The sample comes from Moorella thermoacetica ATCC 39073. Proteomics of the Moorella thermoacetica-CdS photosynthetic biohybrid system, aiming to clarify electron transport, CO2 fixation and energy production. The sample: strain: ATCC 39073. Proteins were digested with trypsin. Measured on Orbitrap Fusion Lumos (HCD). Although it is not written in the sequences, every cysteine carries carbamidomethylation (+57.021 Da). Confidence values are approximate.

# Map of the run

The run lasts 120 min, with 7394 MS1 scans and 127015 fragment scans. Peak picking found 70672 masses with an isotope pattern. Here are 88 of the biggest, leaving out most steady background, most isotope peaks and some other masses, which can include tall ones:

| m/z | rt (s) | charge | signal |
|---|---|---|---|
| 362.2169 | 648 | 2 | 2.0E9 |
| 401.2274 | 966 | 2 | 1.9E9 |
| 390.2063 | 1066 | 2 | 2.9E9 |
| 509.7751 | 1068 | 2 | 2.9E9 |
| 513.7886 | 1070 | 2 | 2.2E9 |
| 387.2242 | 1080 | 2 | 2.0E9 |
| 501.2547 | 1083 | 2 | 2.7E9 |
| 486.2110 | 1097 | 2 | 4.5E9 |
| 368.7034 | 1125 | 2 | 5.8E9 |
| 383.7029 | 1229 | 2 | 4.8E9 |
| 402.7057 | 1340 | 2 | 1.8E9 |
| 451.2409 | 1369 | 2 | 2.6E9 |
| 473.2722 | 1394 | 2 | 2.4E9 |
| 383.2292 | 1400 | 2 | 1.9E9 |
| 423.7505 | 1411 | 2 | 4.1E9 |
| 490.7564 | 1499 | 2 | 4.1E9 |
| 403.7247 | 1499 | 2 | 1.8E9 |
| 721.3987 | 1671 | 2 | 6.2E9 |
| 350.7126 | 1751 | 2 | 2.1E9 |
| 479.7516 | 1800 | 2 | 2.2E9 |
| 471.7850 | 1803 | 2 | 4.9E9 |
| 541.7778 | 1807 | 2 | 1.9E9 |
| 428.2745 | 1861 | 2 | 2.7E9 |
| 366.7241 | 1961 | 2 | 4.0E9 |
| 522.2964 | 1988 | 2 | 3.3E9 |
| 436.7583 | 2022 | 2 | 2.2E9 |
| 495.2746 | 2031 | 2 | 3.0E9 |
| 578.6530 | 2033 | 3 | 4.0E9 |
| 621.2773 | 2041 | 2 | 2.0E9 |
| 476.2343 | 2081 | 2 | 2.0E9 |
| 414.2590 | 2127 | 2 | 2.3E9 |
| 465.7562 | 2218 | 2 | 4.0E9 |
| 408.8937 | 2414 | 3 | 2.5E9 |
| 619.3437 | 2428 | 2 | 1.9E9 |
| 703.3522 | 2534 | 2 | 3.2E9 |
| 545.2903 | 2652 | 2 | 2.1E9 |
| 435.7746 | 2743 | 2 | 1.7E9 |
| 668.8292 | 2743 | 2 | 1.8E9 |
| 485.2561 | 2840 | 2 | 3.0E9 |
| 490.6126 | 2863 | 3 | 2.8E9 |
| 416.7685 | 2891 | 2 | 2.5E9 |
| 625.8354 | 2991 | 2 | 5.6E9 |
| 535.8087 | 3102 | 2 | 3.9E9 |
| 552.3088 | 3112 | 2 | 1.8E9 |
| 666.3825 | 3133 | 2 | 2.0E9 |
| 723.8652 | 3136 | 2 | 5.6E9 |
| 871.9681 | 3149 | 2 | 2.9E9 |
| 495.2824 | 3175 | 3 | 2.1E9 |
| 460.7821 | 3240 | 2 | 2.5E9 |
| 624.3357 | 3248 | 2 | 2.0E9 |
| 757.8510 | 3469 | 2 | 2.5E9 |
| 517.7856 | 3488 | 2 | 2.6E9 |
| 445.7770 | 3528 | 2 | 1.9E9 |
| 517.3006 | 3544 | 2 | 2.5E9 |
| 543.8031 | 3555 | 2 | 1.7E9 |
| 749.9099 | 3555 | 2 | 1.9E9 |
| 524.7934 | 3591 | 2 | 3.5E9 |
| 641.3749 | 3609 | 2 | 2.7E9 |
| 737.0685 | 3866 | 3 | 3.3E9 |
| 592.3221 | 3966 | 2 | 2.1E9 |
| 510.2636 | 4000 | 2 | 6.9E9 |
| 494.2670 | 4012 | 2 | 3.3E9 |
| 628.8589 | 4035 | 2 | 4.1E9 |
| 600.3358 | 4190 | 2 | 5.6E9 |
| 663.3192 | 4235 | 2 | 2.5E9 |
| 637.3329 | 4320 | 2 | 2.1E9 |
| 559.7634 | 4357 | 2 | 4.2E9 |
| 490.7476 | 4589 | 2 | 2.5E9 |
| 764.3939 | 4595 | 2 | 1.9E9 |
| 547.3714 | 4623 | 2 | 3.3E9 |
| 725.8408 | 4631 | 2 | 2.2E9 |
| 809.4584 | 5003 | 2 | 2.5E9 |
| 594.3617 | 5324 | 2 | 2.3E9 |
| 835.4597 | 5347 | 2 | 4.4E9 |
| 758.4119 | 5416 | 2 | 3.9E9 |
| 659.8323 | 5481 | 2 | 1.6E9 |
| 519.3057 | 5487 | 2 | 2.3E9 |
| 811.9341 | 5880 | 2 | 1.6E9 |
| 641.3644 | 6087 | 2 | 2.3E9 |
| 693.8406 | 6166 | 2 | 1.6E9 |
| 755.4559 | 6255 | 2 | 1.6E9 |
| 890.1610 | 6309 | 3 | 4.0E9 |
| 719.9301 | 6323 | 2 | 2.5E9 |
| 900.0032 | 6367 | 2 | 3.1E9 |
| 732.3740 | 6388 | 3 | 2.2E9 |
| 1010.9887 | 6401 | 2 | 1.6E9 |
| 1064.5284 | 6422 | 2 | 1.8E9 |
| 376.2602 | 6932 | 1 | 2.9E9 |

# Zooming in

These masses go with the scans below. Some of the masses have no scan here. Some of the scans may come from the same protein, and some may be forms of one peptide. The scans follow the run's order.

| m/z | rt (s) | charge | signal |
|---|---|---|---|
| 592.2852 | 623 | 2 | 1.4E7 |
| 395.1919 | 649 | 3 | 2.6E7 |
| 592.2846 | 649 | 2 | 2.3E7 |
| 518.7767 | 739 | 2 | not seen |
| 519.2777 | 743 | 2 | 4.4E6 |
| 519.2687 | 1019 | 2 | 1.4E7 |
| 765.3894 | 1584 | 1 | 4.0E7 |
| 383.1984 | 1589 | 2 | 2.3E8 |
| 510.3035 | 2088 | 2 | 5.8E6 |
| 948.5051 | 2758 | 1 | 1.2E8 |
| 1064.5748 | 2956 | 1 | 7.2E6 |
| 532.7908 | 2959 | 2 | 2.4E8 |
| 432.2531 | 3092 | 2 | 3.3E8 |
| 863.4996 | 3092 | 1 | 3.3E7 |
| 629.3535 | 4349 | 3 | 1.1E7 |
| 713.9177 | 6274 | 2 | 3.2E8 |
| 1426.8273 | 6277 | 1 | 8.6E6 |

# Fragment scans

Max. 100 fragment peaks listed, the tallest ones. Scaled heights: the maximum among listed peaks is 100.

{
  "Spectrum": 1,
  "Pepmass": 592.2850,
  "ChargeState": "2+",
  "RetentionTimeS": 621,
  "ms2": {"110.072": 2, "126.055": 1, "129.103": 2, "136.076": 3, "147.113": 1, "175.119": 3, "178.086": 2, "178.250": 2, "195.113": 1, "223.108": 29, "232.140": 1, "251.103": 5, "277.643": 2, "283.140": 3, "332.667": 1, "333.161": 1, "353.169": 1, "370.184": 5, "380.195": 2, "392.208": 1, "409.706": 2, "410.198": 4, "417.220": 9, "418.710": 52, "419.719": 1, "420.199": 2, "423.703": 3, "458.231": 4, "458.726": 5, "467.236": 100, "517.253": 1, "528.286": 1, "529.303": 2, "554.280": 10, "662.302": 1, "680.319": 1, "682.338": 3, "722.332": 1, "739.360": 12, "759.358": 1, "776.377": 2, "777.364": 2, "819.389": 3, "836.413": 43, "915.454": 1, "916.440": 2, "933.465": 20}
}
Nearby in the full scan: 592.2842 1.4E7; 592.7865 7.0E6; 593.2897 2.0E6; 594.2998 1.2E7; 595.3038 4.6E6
Ions assigned:
175.119	y1 +R
232.140	y2 +G
417.220	y4 +GQ
554.280	y5 +H
277.643	y5^2
682.338	y6 +Q
739.360	y7 +G
370.184	y7^2
836.413	y8 +P
418.710	y8^2
933.465	y9 +P
467.236	y9^2
251.103	b2 +SY
333.161	y6-17^2
722.332	y7-17
819.389	y8-17
410.198	y8-17^2
916.440	y9-17
458.726	y9-17^2
223.108	a2
195.113	PP internal
283.140	PGQ internal
380.195	PPGQ internal
420.199	PGQH internal
517.253	PPGQH internal
110.072	imm. H
136.076	imm. Y
Best hit: SYPPGQHGQGR (0.99)

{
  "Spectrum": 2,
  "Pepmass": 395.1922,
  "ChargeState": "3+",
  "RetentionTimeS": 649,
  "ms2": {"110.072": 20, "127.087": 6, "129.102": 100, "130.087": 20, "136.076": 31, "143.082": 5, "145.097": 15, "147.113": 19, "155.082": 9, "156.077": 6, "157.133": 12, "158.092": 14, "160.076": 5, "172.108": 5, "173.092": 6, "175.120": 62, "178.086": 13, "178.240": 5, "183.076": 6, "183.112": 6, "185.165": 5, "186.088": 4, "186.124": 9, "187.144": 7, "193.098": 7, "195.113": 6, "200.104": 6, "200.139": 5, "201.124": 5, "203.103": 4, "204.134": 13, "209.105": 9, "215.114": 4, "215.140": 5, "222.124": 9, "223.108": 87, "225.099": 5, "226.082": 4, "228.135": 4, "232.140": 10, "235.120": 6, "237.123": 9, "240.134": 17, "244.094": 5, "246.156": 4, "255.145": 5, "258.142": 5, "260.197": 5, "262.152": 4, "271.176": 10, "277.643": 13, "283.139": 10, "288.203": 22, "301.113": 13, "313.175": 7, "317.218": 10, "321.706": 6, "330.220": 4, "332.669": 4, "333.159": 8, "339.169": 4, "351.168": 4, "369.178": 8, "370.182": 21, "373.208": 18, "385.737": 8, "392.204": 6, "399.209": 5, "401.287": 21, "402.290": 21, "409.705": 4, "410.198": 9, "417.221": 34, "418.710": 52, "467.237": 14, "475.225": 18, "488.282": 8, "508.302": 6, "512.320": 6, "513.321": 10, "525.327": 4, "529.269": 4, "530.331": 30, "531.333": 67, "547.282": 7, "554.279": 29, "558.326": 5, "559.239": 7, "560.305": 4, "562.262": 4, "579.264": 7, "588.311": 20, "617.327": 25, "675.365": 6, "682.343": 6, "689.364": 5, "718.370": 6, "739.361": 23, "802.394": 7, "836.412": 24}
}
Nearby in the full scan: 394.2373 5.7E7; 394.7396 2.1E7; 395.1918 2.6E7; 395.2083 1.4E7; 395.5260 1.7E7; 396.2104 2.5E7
Same neutral mass as scan 1, at another charge and at about the same time. Shared peaks include scan 1's y5, y5^2, y6, y7, y7^2, y8, y8^2 and y9^2.
Ions assigned:
175.120	y1 +R
232.140	y2 +G
417.221	y4 +GQ
554.279	y5 +H
277.643	y5^2
682.343	y6 +Q
739.361	y7 +G
370.182	y7^2
836.412	y8 +P
418.710	y8^2
467.237	y9^2 +P
158.092	y1-17
215.114	y2-17
399.209	y4-18
333.159	y6-17^2
410.198	y8-17^2
223.108	a2
283.139	PGQ internal
110.072	imm. H
136.076	imm. Y
Best hit: SYPPGQHGQGR (0.99)

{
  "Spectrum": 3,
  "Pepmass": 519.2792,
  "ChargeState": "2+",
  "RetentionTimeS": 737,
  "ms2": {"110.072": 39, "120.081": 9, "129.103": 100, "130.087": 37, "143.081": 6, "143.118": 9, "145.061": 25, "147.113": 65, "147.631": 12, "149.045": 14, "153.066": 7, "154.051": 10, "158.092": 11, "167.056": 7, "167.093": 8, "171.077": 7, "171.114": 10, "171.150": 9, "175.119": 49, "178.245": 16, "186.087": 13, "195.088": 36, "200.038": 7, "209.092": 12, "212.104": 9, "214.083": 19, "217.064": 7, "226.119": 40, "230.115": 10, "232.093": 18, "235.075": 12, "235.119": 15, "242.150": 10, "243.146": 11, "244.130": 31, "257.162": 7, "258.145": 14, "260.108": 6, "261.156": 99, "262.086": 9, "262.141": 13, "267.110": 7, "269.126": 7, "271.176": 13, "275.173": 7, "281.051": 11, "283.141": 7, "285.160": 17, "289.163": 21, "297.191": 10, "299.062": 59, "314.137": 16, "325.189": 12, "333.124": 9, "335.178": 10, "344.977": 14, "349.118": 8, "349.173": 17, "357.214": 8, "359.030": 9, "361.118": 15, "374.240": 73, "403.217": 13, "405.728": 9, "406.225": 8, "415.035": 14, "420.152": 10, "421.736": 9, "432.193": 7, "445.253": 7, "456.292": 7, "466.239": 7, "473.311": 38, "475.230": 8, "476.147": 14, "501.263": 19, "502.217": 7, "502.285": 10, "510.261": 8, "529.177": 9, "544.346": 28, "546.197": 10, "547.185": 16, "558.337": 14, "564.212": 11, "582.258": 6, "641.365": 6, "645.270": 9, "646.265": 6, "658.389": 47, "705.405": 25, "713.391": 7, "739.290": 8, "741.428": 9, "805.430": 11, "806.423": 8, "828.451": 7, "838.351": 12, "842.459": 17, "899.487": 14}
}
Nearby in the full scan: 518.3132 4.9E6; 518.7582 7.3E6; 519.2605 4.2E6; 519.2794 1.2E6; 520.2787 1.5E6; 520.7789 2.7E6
Ions assigned:
175.119	y1 +R
445.253	y4 +VNG
558.337	y5 +L
705.405	y6 +F
842.459	y7 +H
421.736	y7^2
899.487	y8 +G
195.088	b2 +HG
158.092	y1-17
314.137	b3-18
167.093	a2
510.261	p-17^2
110.072	imm. H
120.081	imm. F
Best hit: HGHFLVNGR via the M+1 peak (0.95)

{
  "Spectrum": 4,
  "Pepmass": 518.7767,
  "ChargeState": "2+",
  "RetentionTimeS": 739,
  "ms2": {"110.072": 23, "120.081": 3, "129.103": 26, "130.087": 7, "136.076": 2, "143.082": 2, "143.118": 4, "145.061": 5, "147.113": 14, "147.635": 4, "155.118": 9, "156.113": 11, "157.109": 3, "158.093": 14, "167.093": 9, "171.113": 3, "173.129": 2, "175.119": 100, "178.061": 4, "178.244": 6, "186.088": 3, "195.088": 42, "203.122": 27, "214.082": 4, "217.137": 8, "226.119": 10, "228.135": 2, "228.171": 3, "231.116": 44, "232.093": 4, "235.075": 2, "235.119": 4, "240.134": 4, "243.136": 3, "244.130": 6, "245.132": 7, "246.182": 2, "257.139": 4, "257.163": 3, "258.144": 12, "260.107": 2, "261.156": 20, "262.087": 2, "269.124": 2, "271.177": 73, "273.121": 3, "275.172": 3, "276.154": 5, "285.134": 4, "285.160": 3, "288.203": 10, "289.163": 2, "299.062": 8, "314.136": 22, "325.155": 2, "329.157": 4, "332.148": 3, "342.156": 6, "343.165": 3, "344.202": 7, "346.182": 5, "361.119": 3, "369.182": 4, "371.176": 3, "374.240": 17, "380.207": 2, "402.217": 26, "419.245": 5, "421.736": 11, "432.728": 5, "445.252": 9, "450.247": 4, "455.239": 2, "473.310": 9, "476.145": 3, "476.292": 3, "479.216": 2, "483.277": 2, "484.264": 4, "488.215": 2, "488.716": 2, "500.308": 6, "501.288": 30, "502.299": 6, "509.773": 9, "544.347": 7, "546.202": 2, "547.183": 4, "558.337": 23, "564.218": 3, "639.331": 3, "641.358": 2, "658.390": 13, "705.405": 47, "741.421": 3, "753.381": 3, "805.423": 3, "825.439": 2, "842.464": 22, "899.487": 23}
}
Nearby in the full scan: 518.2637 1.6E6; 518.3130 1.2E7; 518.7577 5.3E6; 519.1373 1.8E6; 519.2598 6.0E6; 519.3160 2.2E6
Ions assigned:
175.119	y1 +R
346.182	y3 +NG
445.252	y4 +V
558.337	y5 +L
705.405	y6 +F
842.464	y7 +H
421.736	y7^2
899.487	y8 +G
450.247	y8^2
195.088	b2 +HG
332.148	b3 +H
479.216	b4 +F
157.109	y1-18
158.093	y1-17
329.157	y3-17
825.439	y7-17
314.136	b3-18
167.093	a2
509.773	p-18^2
342.156	GHF internal
455.239	GHFL internal
110.072	imm. H
120.081	imm. F
Best hit: HGHFLVNGR (0.99)
Probably mixed in: SGSM[+15.9949]NAVLNK [z=2] - b2 145.061, y1 147.113, b3 232.093, y2 261.156, y3 374.240, y4 473.310, y5 544.347, y6 658.390, y7 805.423

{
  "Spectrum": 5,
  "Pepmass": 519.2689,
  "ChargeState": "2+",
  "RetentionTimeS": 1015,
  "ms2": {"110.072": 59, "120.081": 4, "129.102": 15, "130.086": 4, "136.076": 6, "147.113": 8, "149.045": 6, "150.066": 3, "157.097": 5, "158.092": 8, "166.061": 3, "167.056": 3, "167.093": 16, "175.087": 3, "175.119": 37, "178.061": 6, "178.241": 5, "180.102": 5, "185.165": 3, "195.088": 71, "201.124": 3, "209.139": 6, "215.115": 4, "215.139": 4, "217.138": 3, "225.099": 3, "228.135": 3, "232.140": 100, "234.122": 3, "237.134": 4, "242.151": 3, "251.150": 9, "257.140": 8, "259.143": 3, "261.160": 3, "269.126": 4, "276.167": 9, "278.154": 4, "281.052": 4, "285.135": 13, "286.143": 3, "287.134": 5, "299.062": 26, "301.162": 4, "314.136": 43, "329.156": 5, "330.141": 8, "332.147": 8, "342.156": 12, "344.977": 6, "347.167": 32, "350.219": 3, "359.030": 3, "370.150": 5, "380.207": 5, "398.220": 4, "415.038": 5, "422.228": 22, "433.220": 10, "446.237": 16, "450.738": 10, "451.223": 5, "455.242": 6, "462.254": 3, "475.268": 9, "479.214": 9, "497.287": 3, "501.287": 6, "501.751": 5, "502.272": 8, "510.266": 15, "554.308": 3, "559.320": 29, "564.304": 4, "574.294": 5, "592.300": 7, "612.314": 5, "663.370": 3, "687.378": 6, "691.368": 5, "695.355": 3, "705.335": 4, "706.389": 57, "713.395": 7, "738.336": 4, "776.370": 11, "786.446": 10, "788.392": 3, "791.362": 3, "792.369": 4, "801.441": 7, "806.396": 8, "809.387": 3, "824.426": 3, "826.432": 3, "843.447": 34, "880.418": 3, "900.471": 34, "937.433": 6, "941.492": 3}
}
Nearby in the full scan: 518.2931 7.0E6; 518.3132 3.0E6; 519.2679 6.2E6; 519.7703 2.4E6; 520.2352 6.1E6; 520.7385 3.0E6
Compared with scan 4, this peptide measures about 0.98 Da heavier. Shared peaks include that scan's b2, b3, b4 and y1. Moved by the same mass: that scan's y3 to 347.167, y4 to 446.237, y5 to 559.320, y6 to 706.389, y7 to 843.447.
Ions assigned:
175.119	y1 +R
232.140	y2 +G
347.167	y3 +N[+0.9840]
446.237	y4 +V
559.320	y5 +L
706.389	y6 +F
843.447	y7 +H
422.228	y7^2
900.471	y8 +G
450.738	y8^2
195.088	b2 +HG
332.147	b3 +H
479.214	b4 +F
592.300	b5 +L
691.368	b6 +V
806.396	b7 +N[+0.9840]
158.092	y1-17
215.115	y2-17
329.156	y3-18
330.141	y3-17
314.136	b3-18
574.294	b5-18
788.392	b7-18
167.093	a2
451.223	a4
564.304	a5
663.370	a6
510.266	p-18^2
257.140	HF-28 internal
261.160	FL internal
285.135	HF internal
342.156	GHF internal
398.220	HFL internal
455.242	GHFL internal
497.287	HFLV internal
110.072	imm. H
120.081	imm. F
Best hit: HGHFLVN[+0.9840]GR (0.99)

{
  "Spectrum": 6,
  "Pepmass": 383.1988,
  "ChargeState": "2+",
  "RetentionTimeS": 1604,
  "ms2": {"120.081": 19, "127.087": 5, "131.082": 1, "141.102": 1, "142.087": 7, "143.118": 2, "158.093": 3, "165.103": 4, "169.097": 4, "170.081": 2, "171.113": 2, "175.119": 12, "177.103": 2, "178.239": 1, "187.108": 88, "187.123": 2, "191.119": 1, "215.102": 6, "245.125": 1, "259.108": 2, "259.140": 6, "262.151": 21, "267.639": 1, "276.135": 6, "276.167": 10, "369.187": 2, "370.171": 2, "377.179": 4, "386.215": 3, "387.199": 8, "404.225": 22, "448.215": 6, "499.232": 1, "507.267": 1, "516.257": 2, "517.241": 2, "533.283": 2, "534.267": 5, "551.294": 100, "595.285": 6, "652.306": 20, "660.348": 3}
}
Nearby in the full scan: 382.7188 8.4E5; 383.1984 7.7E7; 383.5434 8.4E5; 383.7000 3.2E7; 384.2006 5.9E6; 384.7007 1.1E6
Ions assigned:
175.119	y1 +R
262.151	y2 +S
377.179	y3 +D
448.215	y4 +A
595.285	y5 +F
652.306	y6 +G
171.113	b2 +LG
158.093	y1-17
245.125	y2-17
143.118	a2
276.135	GFA internal
120.081	imm. F
Best hit: LGFADSR (0.99)

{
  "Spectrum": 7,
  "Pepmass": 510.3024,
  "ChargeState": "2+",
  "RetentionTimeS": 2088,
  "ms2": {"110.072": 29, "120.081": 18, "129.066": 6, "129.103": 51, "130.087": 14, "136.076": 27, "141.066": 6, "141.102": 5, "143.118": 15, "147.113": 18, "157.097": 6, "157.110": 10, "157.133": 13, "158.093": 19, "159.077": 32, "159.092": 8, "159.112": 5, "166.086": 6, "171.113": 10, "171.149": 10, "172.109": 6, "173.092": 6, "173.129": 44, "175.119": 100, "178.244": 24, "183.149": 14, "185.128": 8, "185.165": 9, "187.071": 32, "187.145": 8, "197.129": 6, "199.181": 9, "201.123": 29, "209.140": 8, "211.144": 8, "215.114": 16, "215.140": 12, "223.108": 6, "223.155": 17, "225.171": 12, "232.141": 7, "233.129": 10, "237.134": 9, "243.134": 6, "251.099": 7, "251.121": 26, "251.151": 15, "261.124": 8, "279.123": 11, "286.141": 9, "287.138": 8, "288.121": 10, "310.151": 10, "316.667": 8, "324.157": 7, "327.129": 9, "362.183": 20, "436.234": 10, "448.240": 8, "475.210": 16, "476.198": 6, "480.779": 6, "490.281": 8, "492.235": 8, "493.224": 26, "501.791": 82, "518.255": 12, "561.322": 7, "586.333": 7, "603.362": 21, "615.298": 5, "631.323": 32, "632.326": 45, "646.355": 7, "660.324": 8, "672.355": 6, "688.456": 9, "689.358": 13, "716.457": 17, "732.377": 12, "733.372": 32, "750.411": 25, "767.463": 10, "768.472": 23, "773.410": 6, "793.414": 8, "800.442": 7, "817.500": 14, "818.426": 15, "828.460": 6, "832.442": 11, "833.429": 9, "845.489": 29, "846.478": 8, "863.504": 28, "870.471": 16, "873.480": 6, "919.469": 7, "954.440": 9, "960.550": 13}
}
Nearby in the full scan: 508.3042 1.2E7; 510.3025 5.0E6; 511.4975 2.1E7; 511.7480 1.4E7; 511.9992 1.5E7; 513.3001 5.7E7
Ions assigned:
175.119	y1 +R
750.411	y6
863.504	y7 +I
490.281	b4
603.362	b5 +I
716.457	b6 +L
845.489	b7 +E
157.110	y1-18
158.093	y1-17
287.138	y2-17
846.478	y7-17
586.333	b5-17
828.460	b7-17
688.456	a6
817.500	a7
501.791	p-17^2
136.076	imm. Y
Best hit: RIYGILER (0.90)

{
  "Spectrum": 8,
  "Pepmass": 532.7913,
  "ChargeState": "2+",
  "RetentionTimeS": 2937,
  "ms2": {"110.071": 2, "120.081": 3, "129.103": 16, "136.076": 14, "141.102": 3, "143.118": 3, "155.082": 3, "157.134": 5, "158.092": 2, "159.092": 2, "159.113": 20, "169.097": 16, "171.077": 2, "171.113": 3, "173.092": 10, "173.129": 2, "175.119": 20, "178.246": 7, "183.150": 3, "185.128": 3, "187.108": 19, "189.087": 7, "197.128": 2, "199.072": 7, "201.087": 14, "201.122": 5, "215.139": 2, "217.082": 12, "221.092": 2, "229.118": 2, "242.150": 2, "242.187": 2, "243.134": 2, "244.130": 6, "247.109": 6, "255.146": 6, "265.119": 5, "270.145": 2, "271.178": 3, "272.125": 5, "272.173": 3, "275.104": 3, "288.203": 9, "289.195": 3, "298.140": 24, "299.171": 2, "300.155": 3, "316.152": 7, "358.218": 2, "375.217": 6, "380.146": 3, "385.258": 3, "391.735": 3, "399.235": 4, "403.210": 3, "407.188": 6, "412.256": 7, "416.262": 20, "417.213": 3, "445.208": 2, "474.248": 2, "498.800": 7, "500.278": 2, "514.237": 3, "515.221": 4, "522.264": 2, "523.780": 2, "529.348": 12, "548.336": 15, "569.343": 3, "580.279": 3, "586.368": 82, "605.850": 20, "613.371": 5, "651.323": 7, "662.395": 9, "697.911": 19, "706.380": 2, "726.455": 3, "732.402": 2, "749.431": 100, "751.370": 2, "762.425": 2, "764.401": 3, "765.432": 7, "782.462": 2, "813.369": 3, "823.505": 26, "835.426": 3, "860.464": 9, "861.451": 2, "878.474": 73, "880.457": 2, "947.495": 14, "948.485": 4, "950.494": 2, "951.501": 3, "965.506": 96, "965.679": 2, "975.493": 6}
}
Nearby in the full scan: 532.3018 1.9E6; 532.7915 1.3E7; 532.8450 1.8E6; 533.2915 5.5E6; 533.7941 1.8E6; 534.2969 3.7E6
Ions assigned:
175.119	y1 +R
288.203	y2 +L
416.262	y3 +Q
529.348	y4 +L
586.368	y5 +G
749.431	y6 +Y
375.217	y6^2
878.474	y7 +E
965.506	y8 +S
187.108	b2 +VS
316.152	b3 +E
158.092	y1-17
271.178	y2-17
399.235	y3-17
569.343	y5-17
732.402	y6-17
860.464	y7-18
861.451	y7-17
947.495	y8-18
948.485	y8-17
474.248	y8-18^2
169.097	b2-18
298.140	b3-18
159.113	a2
143.118	GL-28 internal
171.113	GL internal
189.087	SE-28 internal
199.072	SE-18 internal
217.082	SE internal
221.092	YG internal
242.150	LQ internal
299.171	GLQ internal
380.146	SEY internal
412.256	GLQL internal
136.076	imm. Y
Best hit: VSEYGLQLR (0.99)

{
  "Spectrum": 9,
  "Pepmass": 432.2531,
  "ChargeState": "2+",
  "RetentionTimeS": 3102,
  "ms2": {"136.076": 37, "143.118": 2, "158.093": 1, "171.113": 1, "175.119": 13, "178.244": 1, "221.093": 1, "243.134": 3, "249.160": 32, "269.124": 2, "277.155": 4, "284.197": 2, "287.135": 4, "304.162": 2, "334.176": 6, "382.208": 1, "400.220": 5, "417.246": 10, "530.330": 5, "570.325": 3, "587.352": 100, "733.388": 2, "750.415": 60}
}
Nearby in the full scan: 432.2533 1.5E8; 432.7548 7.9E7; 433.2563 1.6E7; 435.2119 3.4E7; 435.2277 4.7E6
Compared with scan 7, this peptide measures about 156.10 Da lighter. Recurring here: scan 7's y1 and y6. Moved by the same mass: scan 7's b4 to 334.176 (b3 here).
Ions assigned:
175.119	y1 +R
304.162	y2 +E
417.246	y3 +L
530.330	y4 +I
587.352	y5 +G
750.415	y6 +Y
277.155	b2 +IY
334.176	b3 +G
158.093	y1-17
287.135	y2-17
400.220	y3-17
570.325	y5-17
733.388	y6-17
249.160	a2
143.118	GI-28 internal
171.113	GI internal
221.093	YG internal
243.134	LE internal
284.197	GIL internal
136.076	imm. Y
Best hit: IYGILER (0.99)

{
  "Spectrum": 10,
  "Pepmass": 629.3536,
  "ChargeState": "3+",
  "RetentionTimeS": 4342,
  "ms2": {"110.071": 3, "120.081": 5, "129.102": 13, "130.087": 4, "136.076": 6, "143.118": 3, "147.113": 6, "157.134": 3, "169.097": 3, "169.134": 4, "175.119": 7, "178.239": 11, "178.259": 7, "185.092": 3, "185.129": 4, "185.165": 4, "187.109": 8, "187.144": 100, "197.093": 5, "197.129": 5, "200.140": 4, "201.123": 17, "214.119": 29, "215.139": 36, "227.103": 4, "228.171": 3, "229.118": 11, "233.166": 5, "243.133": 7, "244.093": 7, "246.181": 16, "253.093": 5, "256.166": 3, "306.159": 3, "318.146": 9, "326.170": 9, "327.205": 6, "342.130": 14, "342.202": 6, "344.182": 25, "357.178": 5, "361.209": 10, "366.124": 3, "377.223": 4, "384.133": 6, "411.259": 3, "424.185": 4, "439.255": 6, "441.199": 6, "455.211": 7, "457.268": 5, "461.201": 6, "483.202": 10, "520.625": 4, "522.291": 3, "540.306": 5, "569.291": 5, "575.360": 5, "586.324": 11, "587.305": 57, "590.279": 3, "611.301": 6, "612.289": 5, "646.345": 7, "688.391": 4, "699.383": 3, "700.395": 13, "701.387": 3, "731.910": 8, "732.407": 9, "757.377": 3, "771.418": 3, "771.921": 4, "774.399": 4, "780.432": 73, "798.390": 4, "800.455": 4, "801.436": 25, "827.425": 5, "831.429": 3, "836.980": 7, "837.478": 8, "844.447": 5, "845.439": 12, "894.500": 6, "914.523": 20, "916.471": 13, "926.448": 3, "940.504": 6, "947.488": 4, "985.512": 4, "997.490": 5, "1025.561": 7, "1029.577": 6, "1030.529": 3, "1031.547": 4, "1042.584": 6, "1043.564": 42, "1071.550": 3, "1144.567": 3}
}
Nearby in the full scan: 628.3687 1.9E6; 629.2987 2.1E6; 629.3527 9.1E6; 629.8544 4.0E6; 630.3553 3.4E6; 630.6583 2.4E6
Ions assigned:
175.119	y1 +R
575.360	y5
844.447	y8 +PGD
688.391	y12^2
731.910	y13^2 +S
780.432	y14^2 +P
520.625	y14^3
836.980	y15^2 +I
214.119	b2 +VN
327.205	b3 +I
1042.584	b9
457.268	y4-17
827.425	y8-17
771.418	y14-18^2
771.921	y14-17^2
197.093	b2-17
1025.561	b9-17
136.076	imm. Y
732.407	y13^2+i
837.478	y15^2+i
Best hit: VNIPSYLVRPGDTISVR (0.90)

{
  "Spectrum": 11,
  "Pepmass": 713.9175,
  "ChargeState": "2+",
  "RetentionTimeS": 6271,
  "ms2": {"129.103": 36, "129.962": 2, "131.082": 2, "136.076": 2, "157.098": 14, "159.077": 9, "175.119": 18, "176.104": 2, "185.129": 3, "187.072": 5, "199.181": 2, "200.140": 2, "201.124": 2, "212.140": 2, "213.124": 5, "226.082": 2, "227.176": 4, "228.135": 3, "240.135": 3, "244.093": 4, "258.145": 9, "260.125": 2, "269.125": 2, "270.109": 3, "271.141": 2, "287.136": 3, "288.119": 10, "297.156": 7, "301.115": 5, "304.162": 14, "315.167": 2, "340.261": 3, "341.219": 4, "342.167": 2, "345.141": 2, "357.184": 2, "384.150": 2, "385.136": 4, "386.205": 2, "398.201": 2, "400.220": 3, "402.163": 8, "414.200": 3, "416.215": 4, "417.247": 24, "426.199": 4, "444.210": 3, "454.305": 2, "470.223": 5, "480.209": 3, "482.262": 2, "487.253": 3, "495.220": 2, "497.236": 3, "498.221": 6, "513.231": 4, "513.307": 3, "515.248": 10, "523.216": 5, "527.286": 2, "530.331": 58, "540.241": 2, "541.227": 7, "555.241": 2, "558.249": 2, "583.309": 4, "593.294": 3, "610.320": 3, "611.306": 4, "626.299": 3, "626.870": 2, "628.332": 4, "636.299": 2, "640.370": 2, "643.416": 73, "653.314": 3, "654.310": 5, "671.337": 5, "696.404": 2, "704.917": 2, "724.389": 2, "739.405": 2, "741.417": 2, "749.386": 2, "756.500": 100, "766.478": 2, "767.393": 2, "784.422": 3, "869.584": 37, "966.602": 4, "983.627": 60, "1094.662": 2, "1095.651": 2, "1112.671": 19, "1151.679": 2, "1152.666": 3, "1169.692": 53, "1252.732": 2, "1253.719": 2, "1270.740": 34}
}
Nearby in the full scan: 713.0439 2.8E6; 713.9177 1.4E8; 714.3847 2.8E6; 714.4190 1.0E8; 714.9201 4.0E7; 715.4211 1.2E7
Ions assigned:
175.119	y1 +R
304.162	y2 +E
417.247	y3 +L
530.331	y4 +L
643.416	y5 +I
756.500	y6 +L
869.584	y7 +L
983.627	y8 +N
1112.671	y9 +E
1169.692	y10 +G
1270.740	y11 +T
157.098	b2 +GV
258.145	b3 +T
315.167	b4 +G
444.210	b5 +E
558.249	b6 +N
671.337	b7 +L
784.422	b8 +L
287.136	y2-17
400.220	y3-17
513.307	y4-17
966.602	y8-17
1094.662	y9-18
1095.651	y9-17
1151.679	y10-18
1152.666	y10-17
1253.719	y11-17
626.870	y11-18^2
240.135	b3-18
297.156	b4-18
426.199	b5-18
540.241	b6-18
541.227	b6-17
654.310	b7-17
767.393	b8-17
129.103	a2
416.215	a5
704.917	p-18^2
131.082	TG-28 internal
159.077	TG internal
187.072	GE internal
199.181	LL-28 internal
200.140	NL-28 internal
201.124	VT internal
226.082	EN-18 internal
227.176	LL internal
228.135	NL internal
244.093	EN internal
270.109	TGE-18 internal
288.119	TGE internal
301.115	GEN internal
340.261	LLI internal
341.219	NLL internal
402.163	TGEN internal
414.200	GENL internal
454.305	NLLI internal
Best hit: GVTGENLLILLER (0.99)

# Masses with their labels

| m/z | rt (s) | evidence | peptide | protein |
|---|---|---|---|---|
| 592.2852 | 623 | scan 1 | SYPPGQHGQGR | rpsD |
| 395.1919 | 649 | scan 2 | SYPPGQHGQGR | rpsD |
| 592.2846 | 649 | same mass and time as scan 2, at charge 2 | SYPPGQHGQGR | rpsD |
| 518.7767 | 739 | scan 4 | HGHFLVNGR | rpsD |
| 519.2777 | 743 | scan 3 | HGHFLVNGR via the M+1 peak | rpsD |
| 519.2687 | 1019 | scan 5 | HGHFLVN[+0.9840]GR | rpsD |
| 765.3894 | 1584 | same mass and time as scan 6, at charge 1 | LGFADSR | rpsD |
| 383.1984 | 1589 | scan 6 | LGFADSR | rpsD |
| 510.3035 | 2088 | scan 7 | RIYGILER | rpsD |
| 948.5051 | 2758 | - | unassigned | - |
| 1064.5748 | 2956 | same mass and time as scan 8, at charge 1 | VSEYGLQLR | rpsD |
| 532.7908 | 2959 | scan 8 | VSEYGLQLR | rpsD |
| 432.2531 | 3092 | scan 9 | IYGILER | rpsD |
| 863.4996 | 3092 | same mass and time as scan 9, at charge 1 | IYGILER | rpsD |
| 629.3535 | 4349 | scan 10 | VNIPSYLVRPGDTISVR | rpsD |
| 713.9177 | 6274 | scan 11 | GVTGENLLILLER | rpsD |
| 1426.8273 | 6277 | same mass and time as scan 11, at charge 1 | GVTGENLLILLER | rpsD |

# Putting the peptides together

- Scans 1, 2, 3, 4, 5, 6, 7, 8, 9, 10 and 11: 8 peptides of Small ribosomal subunit protein uS4 (rpsD, Q2RFS5). These scans cover residues 37-47, 50-58, 65-72, 86-98, 107-113, 122-130 and 132-148 of its 208 residues.